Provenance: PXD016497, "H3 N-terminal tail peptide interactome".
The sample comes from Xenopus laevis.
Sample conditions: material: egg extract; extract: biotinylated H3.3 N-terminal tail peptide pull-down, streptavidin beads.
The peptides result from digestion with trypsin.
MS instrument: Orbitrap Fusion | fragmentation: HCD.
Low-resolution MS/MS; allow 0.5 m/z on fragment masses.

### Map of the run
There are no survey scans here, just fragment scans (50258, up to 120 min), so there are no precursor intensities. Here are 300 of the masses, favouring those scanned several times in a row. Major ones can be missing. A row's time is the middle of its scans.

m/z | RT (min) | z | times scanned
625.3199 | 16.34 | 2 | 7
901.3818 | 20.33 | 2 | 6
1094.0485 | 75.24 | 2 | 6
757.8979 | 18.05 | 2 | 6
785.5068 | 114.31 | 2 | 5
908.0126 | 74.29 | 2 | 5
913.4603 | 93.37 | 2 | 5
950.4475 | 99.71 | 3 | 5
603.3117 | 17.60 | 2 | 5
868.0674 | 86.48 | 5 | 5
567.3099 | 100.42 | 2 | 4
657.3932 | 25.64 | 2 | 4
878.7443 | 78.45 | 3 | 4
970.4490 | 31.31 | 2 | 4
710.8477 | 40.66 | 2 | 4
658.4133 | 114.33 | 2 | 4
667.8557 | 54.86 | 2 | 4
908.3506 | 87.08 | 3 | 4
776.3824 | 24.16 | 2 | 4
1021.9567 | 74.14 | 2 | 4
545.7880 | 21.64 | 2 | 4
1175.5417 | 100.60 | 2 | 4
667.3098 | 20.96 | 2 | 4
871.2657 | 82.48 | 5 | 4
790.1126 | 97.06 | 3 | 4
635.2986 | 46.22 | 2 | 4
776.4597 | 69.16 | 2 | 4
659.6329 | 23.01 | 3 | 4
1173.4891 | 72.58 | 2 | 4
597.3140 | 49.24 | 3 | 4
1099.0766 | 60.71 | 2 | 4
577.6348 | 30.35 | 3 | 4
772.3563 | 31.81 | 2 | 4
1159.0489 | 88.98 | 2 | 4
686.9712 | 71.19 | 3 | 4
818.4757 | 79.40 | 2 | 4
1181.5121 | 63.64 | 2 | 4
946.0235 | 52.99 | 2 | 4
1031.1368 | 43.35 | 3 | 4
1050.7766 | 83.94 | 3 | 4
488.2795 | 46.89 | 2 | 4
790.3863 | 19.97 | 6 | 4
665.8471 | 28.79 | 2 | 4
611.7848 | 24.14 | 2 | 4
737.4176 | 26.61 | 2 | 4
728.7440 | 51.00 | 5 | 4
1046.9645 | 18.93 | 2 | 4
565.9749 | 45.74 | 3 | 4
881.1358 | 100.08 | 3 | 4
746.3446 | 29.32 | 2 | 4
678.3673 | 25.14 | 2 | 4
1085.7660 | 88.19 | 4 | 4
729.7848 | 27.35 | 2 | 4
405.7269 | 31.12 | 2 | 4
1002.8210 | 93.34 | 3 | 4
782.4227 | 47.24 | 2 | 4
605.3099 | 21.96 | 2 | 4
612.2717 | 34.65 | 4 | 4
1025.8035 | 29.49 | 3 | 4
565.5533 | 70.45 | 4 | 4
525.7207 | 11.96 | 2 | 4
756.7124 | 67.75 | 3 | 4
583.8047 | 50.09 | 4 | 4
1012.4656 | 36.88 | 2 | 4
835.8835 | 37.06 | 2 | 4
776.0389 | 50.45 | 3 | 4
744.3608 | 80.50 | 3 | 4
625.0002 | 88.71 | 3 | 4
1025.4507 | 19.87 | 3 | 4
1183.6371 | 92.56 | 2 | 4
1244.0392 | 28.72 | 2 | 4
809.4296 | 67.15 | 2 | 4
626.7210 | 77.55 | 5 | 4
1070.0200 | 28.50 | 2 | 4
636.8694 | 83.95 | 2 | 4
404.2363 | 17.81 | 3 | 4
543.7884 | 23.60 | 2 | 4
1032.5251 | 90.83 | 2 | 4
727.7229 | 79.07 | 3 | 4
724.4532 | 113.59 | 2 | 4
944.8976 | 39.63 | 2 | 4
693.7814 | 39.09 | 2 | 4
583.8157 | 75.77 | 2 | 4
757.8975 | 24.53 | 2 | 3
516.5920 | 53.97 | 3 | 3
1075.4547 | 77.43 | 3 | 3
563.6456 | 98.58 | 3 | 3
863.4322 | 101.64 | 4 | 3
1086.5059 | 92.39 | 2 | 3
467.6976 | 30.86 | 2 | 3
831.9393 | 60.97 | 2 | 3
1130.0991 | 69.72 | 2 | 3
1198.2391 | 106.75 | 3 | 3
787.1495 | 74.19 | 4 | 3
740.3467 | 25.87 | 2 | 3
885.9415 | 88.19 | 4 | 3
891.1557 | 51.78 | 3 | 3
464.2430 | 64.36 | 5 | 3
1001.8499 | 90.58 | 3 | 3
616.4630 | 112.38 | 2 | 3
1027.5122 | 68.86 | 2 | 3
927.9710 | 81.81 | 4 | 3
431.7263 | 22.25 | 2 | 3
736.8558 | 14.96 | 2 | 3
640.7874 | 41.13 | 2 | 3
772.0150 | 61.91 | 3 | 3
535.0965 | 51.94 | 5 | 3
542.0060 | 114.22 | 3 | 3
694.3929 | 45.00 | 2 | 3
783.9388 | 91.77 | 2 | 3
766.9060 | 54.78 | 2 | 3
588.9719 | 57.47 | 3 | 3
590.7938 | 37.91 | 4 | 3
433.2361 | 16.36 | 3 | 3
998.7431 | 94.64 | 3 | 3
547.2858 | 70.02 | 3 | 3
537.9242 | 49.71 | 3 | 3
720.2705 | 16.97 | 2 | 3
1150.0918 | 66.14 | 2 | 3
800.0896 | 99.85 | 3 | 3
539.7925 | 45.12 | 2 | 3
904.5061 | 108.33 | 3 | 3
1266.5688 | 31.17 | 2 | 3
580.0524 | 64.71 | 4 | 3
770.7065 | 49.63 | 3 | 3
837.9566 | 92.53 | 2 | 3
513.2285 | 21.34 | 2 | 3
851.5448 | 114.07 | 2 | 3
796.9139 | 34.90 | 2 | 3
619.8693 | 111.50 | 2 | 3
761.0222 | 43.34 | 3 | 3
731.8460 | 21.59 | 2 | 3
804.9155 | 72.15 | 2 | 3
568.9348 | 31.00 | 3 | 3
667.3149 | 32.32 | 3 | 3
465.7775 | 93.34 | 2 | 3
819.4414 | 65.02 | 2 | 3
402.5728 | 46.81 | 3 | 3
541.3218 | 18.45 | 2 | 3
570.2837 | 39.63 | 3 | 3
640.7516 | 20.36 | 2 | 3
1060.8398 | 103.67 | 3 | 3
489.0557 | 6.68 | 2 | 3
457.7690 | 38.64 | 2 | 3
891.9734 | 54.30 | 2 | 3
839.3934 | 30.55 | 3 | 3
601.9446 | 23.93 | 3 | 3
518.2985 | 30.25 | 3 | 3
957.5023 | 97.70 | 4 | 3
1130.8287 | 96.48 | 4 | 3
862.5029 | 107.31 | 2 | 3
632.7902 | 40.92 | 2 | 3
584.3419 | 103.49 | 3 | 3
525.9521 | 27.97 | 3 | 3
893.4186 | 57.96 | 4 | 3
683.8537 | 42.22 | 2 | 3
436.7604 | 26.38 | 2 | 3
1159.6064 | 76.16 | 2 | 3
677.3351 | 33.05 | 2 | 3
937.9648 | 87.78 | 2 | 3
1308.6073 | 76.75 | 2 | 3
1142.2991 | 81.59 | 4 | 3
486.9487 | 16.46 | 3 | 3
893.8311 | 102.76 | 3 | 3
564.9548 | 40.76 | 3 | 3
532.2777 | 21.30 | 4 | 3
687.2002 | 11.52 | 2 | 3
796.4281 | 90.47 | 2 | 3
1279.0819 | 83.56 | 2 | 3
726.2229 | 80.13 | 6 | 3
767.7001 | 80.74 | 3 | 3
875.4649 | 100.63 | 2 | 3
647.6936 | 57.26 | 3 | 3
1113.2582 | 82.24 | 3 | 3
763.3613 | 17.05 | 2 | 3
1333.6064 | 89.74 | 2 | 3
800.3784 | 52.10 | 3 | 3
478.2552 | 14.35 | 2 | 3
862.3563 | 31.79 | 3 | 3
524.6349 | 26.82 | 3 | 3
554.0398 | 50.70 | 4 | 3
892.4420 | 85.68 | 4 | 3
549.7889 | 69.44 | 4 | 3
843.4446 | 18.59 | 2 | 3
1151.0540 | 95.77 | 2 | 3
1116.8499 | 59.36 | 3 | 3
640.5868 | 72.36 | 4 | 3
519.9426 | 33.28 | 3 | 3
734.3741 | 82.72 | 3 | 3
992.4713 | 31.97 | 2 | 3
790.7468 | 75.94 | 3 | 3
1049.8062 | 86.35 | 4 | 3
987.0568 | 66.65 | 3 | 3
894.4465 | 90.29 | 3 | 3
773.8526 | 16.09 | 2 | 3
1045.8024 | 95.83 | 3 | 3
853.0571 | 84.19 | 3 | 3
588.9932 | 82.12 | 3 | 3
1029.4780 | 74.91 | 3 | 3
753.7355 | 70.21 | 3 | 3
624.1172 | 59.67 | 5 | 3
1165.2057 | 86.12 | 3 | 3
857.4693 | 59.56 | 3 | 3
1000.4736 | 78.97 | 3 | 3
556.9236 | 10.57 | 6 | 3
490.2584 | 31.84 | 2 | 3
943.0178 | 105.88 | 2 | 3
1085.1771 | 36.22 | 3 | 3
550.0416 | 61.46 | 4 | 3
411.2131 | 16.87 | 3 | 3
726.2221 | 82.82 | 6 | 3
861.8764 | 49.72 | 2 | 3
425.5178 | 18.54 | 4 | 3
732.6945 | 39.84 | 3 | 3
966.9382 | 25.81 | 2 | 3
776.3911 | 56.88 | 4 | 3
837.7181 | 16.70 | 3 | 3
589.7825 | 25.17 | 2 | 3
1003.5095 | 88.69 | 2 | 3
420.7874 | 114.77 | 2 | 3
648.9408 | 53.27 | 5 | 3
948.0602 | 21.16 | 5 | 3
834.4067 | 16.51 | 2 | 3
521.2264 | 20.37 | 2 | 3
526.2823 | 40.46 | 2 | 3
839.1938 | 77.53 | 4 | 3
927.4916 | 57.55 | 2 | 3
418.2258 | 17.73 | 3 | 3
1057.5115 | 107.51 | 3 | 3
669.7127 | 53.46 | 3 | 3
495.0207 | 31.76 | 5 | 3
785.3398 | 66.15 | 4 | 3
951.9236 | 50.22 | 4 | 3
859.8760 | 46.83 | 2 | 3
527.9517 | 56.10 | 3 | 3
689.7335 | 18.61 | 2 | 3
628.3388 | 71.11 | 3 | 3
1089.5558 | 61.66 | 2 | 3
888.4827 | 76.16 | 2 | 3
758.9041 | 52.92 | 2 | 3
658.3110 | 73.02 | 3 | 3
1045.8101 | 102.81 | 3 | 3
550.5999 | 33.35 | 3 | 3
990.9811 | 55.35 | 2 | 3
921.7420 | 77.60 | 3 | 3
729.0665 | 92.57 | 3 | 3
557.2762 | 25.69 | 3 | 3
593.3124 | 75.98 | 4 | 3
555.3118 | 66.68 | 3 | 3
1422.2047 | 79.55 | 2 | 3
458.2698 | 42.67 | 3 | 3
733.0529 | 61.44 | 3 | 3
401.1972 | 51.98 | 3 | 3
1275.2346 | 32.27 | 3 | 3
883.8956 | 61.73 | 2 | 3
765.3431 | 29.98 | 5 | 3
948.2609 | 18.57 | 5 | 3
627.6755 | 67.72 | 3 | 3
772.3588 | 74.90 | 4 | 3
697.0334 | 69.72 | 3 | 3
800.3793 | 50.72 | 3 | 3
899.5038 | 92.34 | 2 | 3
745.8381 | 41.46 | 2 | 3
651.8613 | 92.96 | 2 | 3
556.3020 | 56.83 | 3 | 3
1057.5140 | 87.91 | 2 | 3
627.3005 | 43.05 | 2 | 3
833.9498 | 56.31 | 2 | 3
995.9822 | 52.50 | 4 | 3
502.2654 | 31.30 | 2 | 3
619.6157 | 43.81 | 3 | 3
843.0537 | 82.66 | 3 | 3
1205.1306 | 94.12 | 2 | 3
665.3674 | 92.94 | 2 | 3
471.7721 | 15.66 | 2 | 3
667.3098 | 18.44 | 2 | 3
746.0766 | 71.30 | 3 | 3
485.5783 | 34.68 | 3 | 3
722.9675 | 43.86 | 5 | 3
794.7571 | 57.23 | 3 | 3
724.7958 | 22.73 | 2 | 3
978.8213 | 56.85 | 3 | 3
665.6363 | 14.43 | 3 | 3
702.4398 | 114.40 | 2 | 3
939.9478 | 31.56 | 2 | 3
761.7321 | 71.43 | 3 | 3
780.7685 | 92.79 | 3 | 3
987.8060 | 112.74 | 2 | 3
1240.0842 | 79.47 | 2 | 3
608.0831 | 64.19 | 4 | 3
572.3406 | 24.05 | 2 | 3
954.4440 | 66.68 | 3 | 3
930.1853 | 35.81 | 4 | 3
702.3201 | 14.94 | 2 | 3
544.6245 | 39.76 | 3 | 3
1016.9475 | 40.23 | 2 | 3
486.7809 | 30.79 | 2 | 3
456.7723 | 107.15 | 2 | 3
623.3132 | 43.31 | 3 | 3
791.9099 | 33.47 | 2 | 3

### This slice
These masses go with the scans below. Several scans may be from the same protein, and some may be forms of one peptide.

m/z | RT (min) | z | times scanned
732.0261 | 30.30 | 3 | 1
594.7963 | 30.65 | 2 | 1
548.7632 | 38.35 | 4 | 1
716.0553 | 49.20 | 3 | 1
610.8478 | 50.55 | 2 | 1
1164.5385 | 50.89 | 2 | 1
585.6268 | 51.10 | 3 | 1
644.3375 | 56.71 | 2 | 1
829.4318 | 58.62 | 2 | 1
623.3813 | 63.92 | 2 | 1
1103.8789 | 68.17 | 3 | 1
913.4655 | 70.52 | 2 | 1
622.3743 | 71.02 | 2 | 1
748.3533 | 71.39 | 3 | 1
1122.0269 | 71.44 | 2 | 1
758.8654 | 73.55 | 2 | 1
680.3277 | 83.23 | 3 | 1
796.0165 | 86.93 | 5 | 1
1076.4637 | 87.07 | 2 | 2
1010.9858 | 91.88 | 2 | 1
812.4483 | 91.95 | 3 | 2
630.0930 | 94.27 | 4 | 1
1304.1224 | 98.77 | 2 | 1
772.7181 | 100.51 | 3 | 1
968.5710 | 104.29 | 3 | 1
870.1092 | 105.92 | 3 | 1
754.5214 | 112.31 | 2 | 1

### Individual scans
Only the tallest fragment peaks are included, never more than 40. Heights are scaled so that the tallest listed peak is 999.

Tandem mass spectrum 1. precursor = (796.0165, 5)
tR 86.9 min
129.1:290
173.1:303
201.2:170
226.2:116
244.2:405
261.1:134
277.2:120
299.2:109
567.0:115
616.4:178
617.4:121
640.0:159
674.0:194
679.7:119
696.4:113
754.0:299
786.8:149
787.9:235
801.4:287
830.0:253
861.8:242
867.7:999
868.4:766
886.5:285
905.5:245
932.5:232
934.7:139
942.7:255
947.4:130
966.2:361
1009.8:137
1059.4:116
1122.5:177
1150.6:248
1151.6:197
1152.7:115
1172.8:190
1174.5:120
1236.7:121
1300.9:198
Peptide: KEVIQDVTLHDLDVANARPQGGQDILSMMGQLMKPK
Estimated confidence: 90%
From: RuvB-like 1 (ruvbl1, Q9DE26)
Explained peaks:
  867.7 b24^3+ or y16^2+
  244.2 y2
  966.2 b27-H2O^3+ or b27-NH3^3+
  754.0 b13^2+
  129.1 y1-H2O
  801.4 y7
  932.5 y8
  1300.9 b24^2+
  616.4 y5
  1122.5 b20^2+
  640.0 b11^2+
  786.8 b22^3+
  1009.8 b18^2+
  1059.4 b29^3+
  226.2 y2-H2O
  696.4 b12^2+ or b6-NH3

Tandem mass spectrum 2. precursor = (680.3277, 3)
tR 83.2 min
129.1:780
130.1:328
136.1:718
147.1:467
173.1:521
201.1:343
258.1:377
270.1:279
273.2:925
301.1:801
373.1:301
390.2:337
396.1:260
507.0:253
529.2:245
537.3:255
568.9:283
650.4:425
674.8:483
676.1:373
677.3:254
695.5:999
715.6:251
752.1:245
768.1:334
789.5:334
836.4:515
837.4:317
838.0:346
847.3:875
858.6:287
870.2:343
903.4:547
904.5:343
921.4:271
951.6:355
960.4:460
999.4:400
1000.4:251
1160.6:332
Peptide: HYLDFINHYADLFNEK
Estimated confidence: 99%
From: Cytoplasmic dynein 1 heavy chain 1 (XELAEV_18041192mg, A0A974H5A4)
Explained peaks:
  695.5 b11^2+
  273.2 a2
  301.1 b2
  129.1 y1-H2O
  136.1 immonium Y
  903.4 b7
  836.4 y7
  147.1 y1
  650.4 y5
  999.4 y8
  951.6 y15^2+
  870.2 y14^2+
  904.5 b7 iso1
  390.2 y3
  789.5 b6
  837.4 y7 iso1
  568.9 y9^2+
  396.1 b3-H2O or b9-H2O^3+
  537.3 y4
  1000.4 y8 iso1
  752.1 b12^2+
  529.2 b4

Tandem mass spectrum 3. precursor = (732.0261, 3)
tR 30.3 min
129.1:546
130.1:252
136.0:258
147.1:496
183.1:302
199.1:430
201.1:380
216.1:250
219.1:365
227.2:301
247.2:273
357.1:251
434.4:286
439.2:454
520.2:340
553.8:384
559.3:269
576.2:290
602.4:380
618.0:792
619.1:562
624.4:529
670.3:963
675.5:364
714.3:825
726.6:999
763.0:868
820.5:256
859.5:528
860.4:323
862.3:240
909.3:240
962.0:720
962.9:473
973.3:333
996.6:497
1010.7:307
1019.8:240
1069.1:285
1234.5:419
Peptide: RDFTRAELQEYDGVQNPR
Estimated confidence: 90%
From: Membrane-associated progesterone receptor component 1 (pgrmc1.L, Q6GQL5)
Explained peaks:
  670.3 y6
  763.0 b12^2+
  962.0 y16^2+ or b16^2+
  129.1 a1
  520.2 b4
  1010.7 b17^2+
  559.3 b9^2+ or y14^3+
  136.0 immonium Y
  1019.8 y17^2+

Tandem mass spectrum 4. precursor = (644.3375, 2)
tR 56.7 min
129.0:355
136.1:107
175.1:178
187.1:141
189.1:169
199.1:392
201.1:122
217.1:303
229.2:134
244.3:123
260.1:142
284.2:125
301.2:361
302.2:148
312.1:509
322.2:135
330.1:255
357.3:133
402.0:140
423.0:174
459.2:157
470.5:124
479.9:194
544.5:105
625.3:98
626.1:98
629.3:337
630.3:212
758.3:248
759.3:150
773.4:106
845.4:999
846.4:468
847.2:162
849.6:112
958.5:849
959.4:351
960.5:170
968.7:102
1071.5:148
Peptide: DTILSEGLHFR
Estimated confidence: 99%
From: Prohibitin (phb2.S, Q6DEB3)
Explained peaks:
  845.4 y7
  958.5 y8
  312.1 b3-H2O
  846.4 y7 iso1
  199.1 b2-H2O
  959.4 y8 iso1
  629.3 y5
  217.1 b2
  330.1 b3
  758.3 y6
  479.9 y8^2+
  175.1 y1
  189.1 a2
  459.2 y3
  759.3 y6 iso1
  1071.5 y9
  322.2 y2

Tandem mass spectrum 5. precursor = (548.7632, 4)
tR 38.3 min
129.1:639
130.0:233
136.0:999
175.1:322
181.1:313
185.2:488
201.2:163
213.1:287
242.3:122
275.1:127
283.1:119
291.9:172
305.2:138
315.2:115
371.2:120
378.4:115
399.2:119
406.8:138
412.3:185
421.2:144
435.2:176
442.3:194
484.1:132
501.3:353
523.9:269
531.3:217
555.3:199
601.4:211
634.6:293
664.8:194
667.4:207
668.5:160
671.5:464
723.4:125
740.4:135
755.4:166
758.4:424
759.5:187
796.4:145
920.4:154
Peptide: YQVGVHYELSEEEKYYR
Estimated confidence: 90%
From: Cytoplasmic dynein 1 heavy chain 1 (XELAEV_18041192mg, A0A974H5A4)
Explained peaks:
  136.0 immonium Y
  758.4 y5
  501.3 y3
  175.1 y1
  634.6 y15^3+
  759.5 y5 iso1
  740.4 y5-H2O
  275.1 b2-NH3
  315.2 y4^2+

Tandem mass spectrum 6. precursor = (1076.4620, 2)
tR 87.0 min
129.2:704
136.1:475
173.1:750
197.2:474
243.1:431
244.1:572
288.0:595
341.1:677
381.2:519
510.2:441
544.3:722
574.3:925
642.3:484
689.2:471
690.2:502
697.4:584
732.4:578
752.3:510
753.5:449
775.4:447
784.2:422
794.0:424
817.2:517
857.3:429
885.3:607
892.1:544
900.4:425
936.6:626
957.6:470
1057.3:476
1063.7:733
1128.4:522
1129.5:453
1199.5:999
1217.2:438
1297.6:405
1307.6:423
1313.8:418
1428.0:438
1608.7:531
Peptide: TADQQYMDAFNDELESFK
Estimated confidence: 90%
From: Hsp90 co-chaperone Cdc37 (cdc37.S, Q8AVN8)
Explained peaks:
  1199.5 y10
  173.1 b2
  544.3 b5
  129.2 y1-H2O
  288.0 b3
  1608.7 y13
  1128.4 y9
  381.2 y3
  752.3 y6
  690.2 b6-NH3
  136.1 immonium Y
  1129.5 y9 iso1
  510.2 y4

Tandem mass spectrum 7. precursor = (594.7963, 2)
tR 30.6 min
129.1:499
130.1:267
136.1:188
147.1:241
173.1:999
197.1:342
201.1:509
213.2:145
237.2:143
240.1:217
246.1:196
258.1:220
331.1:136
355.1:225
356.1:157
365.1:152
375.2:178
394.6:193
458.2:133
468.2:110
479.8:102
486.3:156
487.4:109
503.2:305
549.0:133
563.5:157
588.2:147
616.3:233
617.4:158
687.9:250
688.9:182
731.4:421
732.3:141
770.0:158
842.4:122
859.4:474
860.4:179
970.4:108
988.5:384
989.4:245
Peptide: SLEQDLQEAR
Estimated confidence: 99%
From: a variant or close relative of Talin-1 (XELAEV_18004235mg, A0A974GZT7)
Explained peaks:
  173.1 a2
  201.1 b2
  859.4 y7
  731.4 y6
  988.5 y8
  503.2 y4
  989.4 y8 iso1
  616.3 y5
  246.1 y2
  860.4 y7 iso1
  375.2 y3
  486.3 y4-NH3
  732.3 y6 iso1
  458.2 b4
  842.4 y7-NH3

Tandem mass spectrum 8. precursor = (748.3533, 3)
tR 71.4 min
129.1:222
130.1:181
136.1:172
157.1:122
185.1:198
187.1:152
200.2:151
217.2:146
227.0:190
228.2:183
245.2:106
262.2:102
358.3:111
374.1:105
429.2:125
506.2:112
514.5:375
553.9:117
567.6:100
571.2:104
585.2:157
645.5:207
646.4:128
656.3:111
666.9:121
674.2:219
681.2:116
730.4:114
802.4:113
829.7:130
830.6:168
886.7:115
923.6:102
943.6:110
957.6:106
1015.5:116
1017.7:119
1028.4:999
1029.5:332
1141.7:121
Peptide: (+42.01)-SEDGTAAIADEIPEQQNAVSR
Estimated confidence: 90%
From: Perilipin (plin3.S, Q6DE12)
Explained peaks:
  1028.4 y9
  514.5 y9^2+
  1029.5 y9 iso1
  674.2 b7 or y6
  585.2 b6-H2O
  157.1 y1-H2O
  1141.7 y10
  802.4 y7
  656.3 y6-H2O or b7-H2O
  245.2 y2-NH3
  374.1 b3
  571.2 y10^2+
  262.2 y2

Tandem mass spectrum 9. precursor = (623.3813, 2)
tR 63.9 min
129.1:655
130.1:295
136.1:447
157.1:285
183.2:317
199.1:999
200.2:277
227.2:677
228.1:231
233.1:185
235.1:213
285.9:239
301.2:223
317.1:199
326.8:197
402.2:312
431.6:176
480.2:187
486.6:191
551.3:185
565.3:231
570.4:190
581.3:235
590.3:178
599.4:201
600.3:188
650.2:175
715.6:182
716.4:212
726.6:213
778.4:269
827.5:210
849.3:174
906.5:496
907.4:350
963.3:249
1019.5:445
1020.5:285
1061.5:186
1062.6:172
Peptide: LLLGAGAVAYAVK
Estimated confidence: 99%
From: Prohibitin (phb2.S, Q6DEB3)
Explained peaks:
  199.1 a2
  227.2 b2
  129.1 y1-H2O
  906.5 y10
  136.1 immonium Y
  1019.5 y11
  907.4 y10 iso1
  1020.5 y11 iso1
  778.4 y8
  317.1 y3
  480.2 y4
  551.3 y5
  650.2 y6
  849.3 y9

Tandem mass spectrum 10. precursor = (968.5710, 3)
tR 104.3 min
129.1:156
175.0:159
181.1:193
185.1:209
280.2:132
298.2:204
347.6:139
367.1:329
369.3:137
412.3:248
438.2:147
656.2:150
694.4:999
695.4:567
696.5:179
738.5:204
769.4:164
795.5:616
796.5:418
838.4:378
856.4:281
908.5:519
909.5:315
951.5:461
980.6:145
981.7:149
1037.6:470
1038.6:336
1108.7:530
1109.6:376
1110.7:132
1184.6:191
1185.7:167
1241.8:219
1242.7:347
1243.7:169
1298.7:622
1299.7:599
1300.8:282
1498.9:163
Peptide: IALASLKPSVQPTVSLGGFEITPPVILR
Estimated confidence: 99%
From: Nucleophosmin (npm1, P07222)
Explained peaks:
  694.4 y6
  1298.7 y12
  795.5 y7
  1299.7 y12 iso1
  695.4 y6 iso1
  1108.7 b11
  908.5 y8
  1037.6 y9
  1109.6 b11 iso1
  1038.6 y9 iso1
  909.5 y8 iso1
  1241.8 y11
  185.1 b2
  298.2 b3
  1184.6 y10
  1185.7 y10 iso1
  1498.9 y14
  175.0 y1
  438.2 b5-H2O
  980.6 b10
  347.6 y6^2+
  369.3 b4
  280.2 b3-H2O

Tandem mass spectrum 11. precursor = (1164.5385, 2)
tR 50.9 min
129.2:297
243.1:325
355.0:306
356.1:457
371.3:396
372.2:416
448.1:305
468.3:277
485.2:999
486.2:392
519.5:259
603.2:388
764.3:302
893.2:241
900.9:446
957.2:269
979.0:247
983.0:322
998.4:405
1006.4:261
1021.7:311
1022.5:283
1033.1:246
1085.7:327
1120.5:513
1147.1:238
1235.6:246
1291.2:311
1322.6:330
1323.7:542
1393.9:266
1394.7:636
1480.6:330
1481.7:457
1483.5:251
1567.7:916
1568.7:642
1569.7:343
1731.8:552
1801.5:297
Peptide: INQELYSSASDVQENMATEAK
Estimated confidence: 99%
From: RNA polymerase II-associated protein 3 (rpap3, Q6NU95)
Explained peaks:
  485.2 b4
  1567.7 y15
  1568.7 y15 iso1
  1120.5 y10
  356.1 b3
  486.2 b4 iso1
  1480.6 y14
  1322.6 y12
  1021.7 y9
  448.1 y4
  764.3 y7
  129.2 y1-H2O
  468.3 b4-NH3
  1006.4 b9
  519.5 y5
  1235.6 y11
  893.2 y8

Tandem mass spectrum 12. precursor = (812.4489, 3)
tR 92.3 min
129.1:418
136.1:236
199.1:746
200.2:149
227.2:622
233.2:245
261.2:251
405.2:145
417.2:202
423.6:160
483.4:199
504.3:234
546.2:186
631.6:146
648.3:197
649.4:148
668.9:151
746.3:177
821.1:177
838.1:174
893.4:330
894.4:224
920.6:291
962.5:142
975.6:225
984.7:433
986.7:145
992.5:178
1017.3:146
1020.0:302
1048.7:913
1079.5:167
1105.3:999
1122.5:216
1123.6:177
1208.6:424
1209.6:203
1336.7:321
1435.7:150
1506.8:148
Peptide: LLLGAGAVAYAVKESVFTVEGGQR
Estimated confidence: 99%
From: Prohibitin (phb2.S, Q6DEB3)
Explained peaks:
  1105.3 y22^2+
  1048.7 y21^2+
  199.1 a2
  227.2 b2
  984.7 y19^2+
  1208.6 y11
  893.4 y8
  1336.7 y12
  1020.0 y20^2+
  920.6 y17^2+
  136.1 immonium Y
  975.6 y19-H2O^2+ or y9-NH3
  894.4 y8 iso1
  1209.6 y11 iso1
  417.2 y4
  546.2 y5
  992.5 y9
  746.3 y7
  1079.5 y10
  668.9 y12^2+
  1435.7 y13
  1506.8 y14

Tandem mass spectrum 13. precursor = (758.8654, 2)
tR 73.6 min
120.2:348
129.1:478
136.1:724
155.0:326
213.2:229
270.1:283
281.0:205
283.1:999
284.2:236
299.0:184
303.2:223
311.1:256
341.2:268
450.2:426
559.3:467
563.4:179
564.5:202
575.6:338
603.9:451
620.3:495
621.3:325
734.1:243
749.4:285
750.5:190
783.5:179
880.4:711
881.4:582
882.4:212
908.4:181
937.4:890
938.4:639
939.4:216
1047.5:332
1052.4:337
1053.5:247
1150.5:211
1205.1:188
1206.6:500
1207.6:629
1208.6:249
Peptide: FYGPDGPYGIFAGR
Estimated confidence: 95%
From: Membrane-associated progesterone receptor component 1 (pgrmc1.L, Q6GQL5)
Explained peaks:
  283.1 a2
  937.4 y9
  136.1 immonium Y
  880.4 y8
  938.4 y9 iso1
  1206.6 y12
  620.3 y6
  603.9 y12^2+
  450.2 y4
  575.6 y11^2+
  1052.4 y10
  311.1 b2
  1053.5 y10 iso1
  303.2 y3
  783.5 y7
  563.4 y5

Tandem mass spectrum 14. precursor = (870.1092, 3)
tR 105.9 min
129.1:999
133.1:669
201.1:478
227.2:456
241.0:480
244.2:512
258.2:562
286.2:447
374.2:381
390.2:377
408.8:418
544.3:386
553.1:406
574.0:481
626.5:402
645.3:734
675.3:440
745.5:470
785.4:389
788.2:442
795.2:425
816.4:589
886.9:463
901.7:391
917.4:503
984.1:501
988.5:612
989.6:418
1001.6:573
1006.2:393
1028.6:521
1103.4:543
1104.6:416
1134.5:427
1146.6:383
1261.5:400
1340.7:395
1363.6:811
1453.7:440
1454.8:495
Peptide: RLFSQLAGDDMEVSAAELMGILNK
Estimated confidence: 99%
From: EF-hand domain-containing protein (capns2.S, A0A974H526)
Explained peaks:
  129.1 a1 or y1-H2O
  1363.6 b12
  988.5 y9 or b9
  816.4 b7
  1103.4 b10
  917.4 y8
  745.5 b6
  675.3 y6
  408.8 b7^2+
  1104.6 b10 iso1
  544.3 y5
  1146.6 y11
  374.2 y3

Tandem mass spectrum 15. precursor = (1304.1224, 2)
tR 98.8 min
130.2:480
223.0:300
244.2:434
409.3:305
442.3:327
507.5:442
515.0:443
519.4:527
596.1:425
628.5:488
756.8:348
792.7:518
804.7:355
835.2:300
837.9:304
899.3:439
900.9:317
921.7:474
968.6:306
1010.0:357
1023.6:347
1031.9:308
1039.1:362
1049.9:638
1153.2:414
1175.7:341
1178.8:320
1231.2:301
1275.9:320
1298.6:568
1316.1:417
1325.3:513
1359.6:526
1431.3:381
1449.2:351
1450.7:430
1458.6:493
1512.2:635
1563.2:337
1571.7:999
Peptide: no reliable match

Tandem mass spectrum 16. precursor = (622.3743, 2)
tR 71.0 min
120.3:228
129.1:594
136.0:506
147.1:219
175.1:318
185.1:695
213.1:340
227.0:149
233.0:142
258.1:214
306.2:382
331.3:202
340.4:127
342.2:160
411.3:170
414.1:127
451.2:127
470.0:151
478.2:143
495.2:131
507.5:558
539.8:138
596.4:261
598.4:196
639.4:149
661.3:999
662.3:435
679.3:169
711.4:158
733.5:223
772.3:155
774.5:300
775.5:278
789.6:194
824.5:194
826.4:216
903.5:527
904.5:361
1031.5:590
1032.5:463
Peptide: VLQELPLYLR
Estimated confidence: 99%
From: Apoptosis, caspase activation inhibitor L homeolog (aven.L, A1L2J7)
Explained peaks:
  661.3 y5
  185.1 a2
  1031.5 y8
  903.5 y7
  136.0 immonium Y
  1032.5 y8 iso1
  662.3 y5 iso1
  904.5 y7 iso1
  213.1 b2
  175.1 y1
  774.5 y6
  331.3 y5^2+
  451.2 y3

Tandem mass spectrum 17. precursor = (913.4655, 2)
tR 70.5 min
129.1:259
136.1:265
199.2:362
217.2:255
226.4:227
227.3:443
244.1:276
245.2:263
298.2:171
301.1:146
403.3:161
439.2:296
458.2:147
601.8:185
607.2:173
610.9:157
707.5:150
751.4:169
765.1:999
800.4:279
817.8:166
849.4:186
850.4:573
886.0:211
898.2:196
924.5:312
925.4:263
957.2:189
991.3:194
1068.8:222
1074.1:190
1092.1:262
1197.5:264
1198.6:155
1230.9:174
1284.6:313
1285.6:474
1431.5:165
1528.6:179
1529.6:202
Peptide: LLAPFSGSEGSELVYEK
Estimated confidence: 90%
From: MGC83934 protein (parp9.L, Q6NRC6)
Explained peaks:
  765.1 y14^2+
  850.4 y7-NH3
  227.3 b2
  199.2 a2
  1284.6 y12
  924.5 y8
  439.2 y3
  800.4 y15^2+
  136.1 immonium Y
  1197.5 y11
  129.1 y1-H2O
  1529.6 y14 iso1
  849.4 y7-H2O
  1528.6 y14
  298.2 b3
  1198.6 y11 iso1
  707.5 y13-H2O^2+

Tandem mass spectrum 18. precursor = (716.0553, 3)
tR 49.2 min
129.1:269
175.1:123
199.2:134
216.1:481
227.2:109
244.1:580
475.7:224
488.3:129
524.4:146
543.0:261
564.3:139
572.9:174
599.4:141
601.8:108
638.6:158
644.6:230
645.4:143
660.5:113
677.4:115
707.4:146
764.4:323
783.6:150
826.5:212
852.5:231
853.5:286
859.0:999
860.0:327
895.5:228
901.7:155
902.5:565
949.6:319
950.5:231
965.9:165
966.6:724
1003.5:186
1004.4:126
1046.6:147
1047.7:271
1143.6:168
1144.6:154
Peptide: SQQSSSERLPPPPVILGEPK
Estimated confidence: 99%
From: U2 snRNP-associated SURP motif-containing protein (u2surp.L, A0A8J0VHL8)
Explained peaks:
  244.1 y2
  216.1 b2
  949.6 y9
  129.1 y1-H2O
  852.5 y8
  950.5 y9 iso1
  644.6 y18^3+
  1003.5 b9
  1143.6 y11
  965.9 y18^2+
  1144.6 y11 iso1
  1046.6 y10
  707.4 y13^2+
  599.4 b11^2+
  199.2 b2-NH3
  1004.4 b9 iso1
  227.2 y2-NH3
  601.8 y17^3+

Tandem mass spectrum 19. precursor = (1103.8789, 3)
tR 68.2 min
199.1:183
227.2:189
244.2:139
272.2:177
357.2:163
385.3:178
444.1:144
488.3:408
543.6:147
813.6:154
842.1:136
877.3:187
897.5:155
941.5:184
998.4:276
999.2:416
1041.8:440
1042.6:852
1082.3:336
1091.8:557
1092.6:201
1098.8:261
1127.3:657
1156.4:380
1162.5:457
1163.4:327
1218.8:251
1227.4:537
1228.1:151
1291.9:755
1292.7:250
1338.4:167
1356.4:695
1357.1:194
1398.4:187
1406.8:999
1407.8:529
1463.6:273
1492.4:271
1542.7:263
Peptide: LLTGLTEEEAAVSGGEIRDPDAPSIGQDGGQAR
Estimated confidence: 90%
From: Selenide, water dikinase 2 (sephs3.L, A0A8J0Q934)
Explained peaks:
  1406.8 y28^2+
  1291.9 y26^2+
  1356.4 y27^2+
  1127.3 y23^2+
  1091.8 y22^2+
  1227.4 y25^2+
  1162.5 y24^2+
  1041.8 y21^2+
  488.3 y5
  1156.4 y12
  998.4 y20^2+
  1463.6 y29^2+
  227.2 b2
  877.3 y17^2+
  941.5 y18^2+
  199.1 a2
  385.3 b4
  357.2 y3-NH3 or a4
  543.6 y11^2+

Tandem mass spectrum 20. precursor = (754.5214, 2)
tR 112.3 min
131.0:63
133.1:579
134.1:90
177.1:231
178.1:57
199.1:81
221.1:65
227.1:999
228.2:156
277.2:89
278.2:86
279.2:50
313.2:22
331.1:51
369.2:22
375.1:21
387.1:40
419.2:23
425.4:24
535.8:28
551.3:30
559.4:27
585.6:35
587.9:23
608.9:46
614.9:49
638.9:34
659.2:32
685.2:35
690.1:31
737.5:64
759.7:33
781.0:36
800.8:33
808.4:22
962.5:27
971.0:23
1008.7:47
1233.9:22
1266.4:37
Peptide: no reliable match

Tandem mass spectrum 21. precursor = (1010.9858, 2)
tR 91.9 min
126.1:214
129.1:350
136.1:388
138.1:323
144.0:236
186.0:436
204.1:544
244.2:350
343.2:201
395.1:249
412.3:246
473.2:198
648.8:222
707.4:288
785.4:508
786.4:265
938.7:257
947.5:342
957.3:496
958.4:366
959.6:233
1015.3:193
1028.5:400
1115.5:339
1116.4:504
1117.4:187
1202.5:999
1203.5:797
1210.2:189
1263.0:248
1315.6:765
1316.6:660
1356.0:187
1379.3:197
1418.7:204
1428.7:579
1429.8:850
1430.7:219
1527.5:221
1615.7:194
Peptide: GADYSVLLSSAGDSFTQFR
Estimated confidence: 99%
From: Apoptosis, caspase activation inhibitor L homeolog (aven.L, A1L2J7)
Explained peaks:
  1202.5 y11
  1203.5 y11 iso1
  1315.6 y12
  1316.6 y12 iso1
  1428.7 y13
  785.4 y6
  957.3 y8
  1028.5 y9
  136.1 immonium Y
  958.4 y8 iso1
  129.1 b2
  244.2 b3
  1115.5 y10
  786.4 y6 iso1

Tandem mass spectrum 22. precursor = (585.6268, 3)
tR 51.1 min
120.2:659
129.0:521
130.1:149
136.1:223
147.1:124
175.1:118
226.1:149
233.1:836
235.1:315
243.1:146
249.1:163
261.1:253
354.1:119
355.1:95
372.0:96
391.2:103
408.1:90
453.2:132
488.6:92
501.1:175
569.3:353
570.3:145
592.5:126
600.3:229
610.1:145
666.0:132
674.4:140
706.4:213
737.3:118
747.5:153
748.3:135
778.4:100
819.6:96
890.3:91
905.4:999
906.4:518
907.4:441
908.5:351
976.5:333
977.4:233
Peptide: FLFENQAPAHVYYR
Estimated confidence: 99%
From: U2 snRNP-associated SURP motif-containing protein (u2surp.L, A0A8J0VHL8)
Explained peaks:
  905.4 y7
  233.1 a2
  120.2 immonium F
  906.4 y7 iso1
  569.3 b10-H2O^2+
  976.5 y8
  261.1 b2
  977.4 y8 iso1
  600.3 y4
  136.1 immonium Y
  501.1 y3
  243.1 b2-H2O
  610.1 y10^2+
  674.4 y11^2+
  453.2 y7^2+
  737.3 y5
  175.1 y1
  488.6 y8^2+
  408.1 b3

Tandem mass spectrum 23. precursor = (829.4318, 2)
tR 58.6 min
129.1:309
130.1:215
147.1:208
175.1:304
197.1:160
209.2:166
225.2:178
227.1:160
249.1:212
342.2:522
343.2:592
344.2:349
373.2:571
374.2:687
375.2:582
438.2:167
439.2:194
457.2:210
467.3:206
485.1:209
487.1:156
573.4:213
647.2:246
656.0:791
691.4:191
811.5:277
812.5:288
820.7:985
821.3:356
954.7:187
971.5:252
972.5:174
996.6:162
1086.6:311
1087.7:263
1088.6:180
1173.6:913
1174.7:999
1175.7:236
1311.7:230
Peptide: EFAHSDLENTLILR
Estimated confidence: 90%
From: Transferrin receptor protein 1 (tfrc.L, A0A1L8G9X7)
Explained peaks:
  820.7 parent-H2O^2+
  1173.6 y10
  656.0 y11^2+
  821.3 parent-NH3^2+
  1086.6 y9
  175.1 y1
  1087.7 y9 iso1
  971.5 y8
  249.1 a2
  457.2 a4
  485.1 b4
  467.3 b4-H2O
  691.4 y12^2+
  972.5 y8 iso1

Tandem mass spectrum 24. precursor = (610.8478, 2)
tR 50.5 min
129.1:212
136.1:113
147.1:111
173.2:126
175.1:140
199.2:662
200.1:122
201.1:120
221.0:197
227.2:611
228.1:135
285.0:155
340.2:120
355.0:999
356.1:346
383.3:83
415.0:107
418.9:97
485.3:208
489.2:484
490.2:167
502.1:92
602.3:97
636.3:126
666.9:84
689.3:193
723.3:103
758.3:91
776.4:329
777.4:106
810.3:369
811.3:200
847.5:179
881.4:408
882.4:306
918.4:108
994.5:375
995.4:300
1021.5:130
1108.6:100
Peptide: ILLASSFPSGTK
Estimated confidence: 99%
From: Talin-1 (XELAEV_18004235mg, A0A974GZT7)
Explained peaks:
  199.2 a2
  227.2 b2
  489.2 y5
  881.4 y9
  994.5 y10
  810.3 y8
  995.4 y10 iso1
  129.1 y1-H2O
  811.3 y8 iso1
  490.2 y5 iso1
  636.3 y6
  340.2 b3
  147.1 y1
  723.3 y7
  383.3 a4

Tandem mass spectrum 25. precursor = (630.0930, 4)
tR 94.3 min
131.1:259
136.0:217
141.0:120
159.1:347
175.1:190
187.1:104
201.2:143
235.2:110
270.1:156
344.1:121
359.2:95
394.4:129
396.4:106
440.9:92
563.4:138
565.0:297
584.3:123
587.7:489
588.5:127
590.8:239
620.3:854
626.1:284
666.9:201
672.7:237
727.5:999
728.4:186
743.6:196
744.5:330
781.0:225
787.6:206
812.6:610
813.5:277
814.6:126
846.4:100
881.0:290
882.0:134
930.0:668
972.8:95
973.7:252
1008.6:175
Peptide: GTEDVASPHGIPLDLLDRVMIIR
Estimated confidence: 99%
From: RuvB-like 1 (ruvbl1, Q9DE26)
Explained peaks:
  727.5 y12^2+
  620.3 y16^3+
  930.0 y16^2+
  812.6 y14^2+
  587.7 y15^3+
  159.1 b2
  744.5 y20^3+ or b21^3+
  565.0 y9^2+
  881.0 y15^2+
  131.1 a2
  787.6 y6
  175.1 y1
  1008.6 y18^2+
  270.1 b3-H2O or y2-H2O
  201.2 y3^2+
  394.4 y6^2+
  141.0 b2-H2O

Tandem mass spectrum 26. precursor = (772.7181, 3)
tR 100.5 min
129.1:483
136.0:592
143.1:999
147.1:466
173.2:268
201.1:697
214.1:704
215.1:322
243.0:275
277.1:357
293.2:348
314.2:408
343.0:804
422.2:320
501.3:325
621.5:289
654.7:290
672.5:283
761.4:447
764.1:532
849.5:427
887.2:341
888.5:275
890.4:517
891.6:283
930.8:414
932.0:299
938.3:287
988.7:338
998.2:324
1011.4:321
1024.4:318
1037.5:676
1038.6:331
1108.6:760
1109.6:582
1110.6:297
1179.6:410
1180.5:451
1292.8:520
Peptide: AAAEIYEEFLAAFEGGDASKVK
Estimated confidence: 99%
From: U2 snRNP-associated SURP motif-containing protein (u2surp.L, A0A8J0VHL8)
Explained peaks:
  143.1 b2
  343.0 b4
  1108.6 y11
  214.1 b3
  1037.5 y10
  136.0 immonium Y
  1109.6 y11 iso1
  1292.8 y13
  890.4 y9
  129.1 y1-H2O
  147.1 y1
  761.4 y8
  849.5 y16^2+
  930.8 y17^2+
  1179.6 y12
  1038.6 y10 iso1
  1024.4 b9
  891.6 y9 iso1

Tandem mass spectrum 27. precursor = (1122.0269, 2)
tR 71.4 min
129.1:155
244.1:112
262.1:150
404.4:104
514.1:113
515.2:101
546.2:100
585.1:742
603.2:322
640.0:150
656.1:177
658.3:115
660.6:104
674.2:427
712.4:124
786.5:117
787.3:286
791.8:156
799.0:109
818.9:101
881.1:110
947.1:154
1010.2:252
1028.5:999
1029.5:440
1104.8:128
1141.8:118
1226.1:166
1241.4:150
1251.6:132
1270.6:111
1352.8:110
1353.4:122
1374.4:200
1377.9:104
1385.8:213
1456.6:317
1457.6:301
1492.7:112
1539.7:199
Peptide: (+42.01)-SEDGTAAIADEIPEQQNAVSR
Estimated confidence: 90%
From: Perilipin (plin3.S, Q6DE12)
Explained peaks:
  1028.5 y9
  585.1 b6-H2O
  1029.5 y9 iso1
  674.2 b7
  603.2 b6
  1456.6 y13
  1457.6 y13 iso1
  787.3 b8
  1385.8 y12
  656.1 b7-H2O
  262.1 y2
  514.1 b5-H2O
  244.1 y2-H2O
  1270.6 y11
  546.2 y5

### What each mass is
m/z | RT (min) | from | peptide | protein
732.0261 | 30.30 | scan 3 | RDFTRAELQEYDGVQNPR | pgrmc1.L
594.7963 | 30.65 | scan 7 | SLEQDLQEAR | a variant or close relative of Talin-1 (A0A974GZT7)
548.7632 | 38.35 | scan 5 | YQVGVHYELSEEEKYYR | Cytoplasmic dynein 1 heavy chain 1 (A0A974H5A4)
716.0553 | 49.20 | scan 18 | SQQSSSERLPPPPVILGEPK | u2surp.L
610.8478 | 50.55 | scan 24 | ILLASSFPSGTK | Talin-1 (A0A974GZT7)
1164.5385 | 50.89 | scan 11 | INQELYSSASDVQENMATEAK | rpap3
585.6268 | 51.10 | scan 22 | FLFENQAPAHVYYR | u2surp.L
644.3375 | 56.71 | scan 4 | DTILSEGLHFR | phb2.S
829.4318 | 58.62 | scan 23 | EFAHSDLENTLILR | tfrc.L
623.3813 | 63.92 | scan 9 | LLLGAGAVAYAVK | phb2.S
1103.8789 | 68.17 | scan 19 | LLTGLTEEEAAVSGGEIRDPDAPSIGQDGGQAR | sephs3.L
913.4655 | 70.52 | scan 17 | LLAPFSGSEGSELVYEK | parp9.L
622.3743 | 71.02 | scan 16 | VLQELPLYLR | aven.L
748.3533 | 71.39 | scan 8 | (+42.01)-SEDGTAAIADEIPEQQNAVSR | plin3.S
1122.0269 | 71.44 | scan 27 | (+42.01)-SEDGTAAIADEIPEQQNAVSR | plin3.S
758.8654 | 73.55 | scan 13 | FYGPDGPYGIFAGR | pgrmc1.L
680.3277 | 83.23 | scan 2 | HYLDFINHYADLFNEK | Cytoplasmic dynein 1 heavy chain 1 (A0A974H5A4)
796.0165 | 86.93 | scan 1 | KEVIQDVTLHDLDVANARPQGGQDILSMMGQLMKPK | ruvbl1
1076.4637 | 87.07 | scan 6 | TADQQYMDAFNDELESFK | cdc37.S
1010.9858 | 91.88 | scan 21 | GADYSVLLSSAGDSFTQFR | aven.L
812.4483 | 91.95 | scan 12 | LLLGAGAVAYAVKESVFTVEGGQR | phb2.S
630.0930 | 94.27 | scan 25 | GTEDVASPHGIPLDLLDRVMIIR | ruvbl1
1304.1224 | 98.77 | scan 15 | no label | -
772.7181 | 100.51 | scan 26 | AAAEIYEEFLAAFEGGDASKVK | u2surp.L
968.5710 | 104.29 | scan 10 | IALASLKPSVQPTVSLGGFEITPPVILR | npm1
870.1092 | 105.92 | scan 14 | RLFSQLAGDDMEVSAAELMGILNK | capns2.S
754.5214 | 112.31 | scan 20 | no label | -

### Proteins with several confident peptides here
- Scans 1 and 25: 2 peptides of RuvB-like 1 (ruvbl1, Q9DE26). These scans cover residues 232-267 and 340-362 of its 456 residues.
- Scans 2 and 5: 2 peptides of Cytoplasmic dynein 1 heavy chain 1 (XELAEV_18041192mg, A0A974H5A4). These scans cover residues 1003-1019 and 3174-3189 of its 4645 residues.
- Scans 3 and 13: 2 peptides of Membrane-associated progesterone receptor component 1 (pgrmc1.L, Q6GQL5). These scans cover residues 52-69 and 87-100 of its 177 residues.
- Scans 4, 9 and 12: 3 peptides of Prohibitin (phb2.S, Q6DEB3). These scans cover residues 25-48 and 61-71 of its 301 residues.
- Scans 7 and 24: 2 peptides of Talin-1 (XELAEV_18004235mg, A0A974GZT7) or of its close relatives.
- Scans 16 and 21: 2 peptides of Apoptosis, caspase activation inhibitor L homeolog (aven.L, A1L2J7). These scans cover residues 103-121 and 151-160 of its 299 residues.
- Scans 18, 22 and 26: 3 peptides of U2 snRNP-associated SURP motif-containing protein (u2surp.L, A0A8J0VHL8). These scans cover residues 67-88, 124-143 and 418-431 of its 982 residues.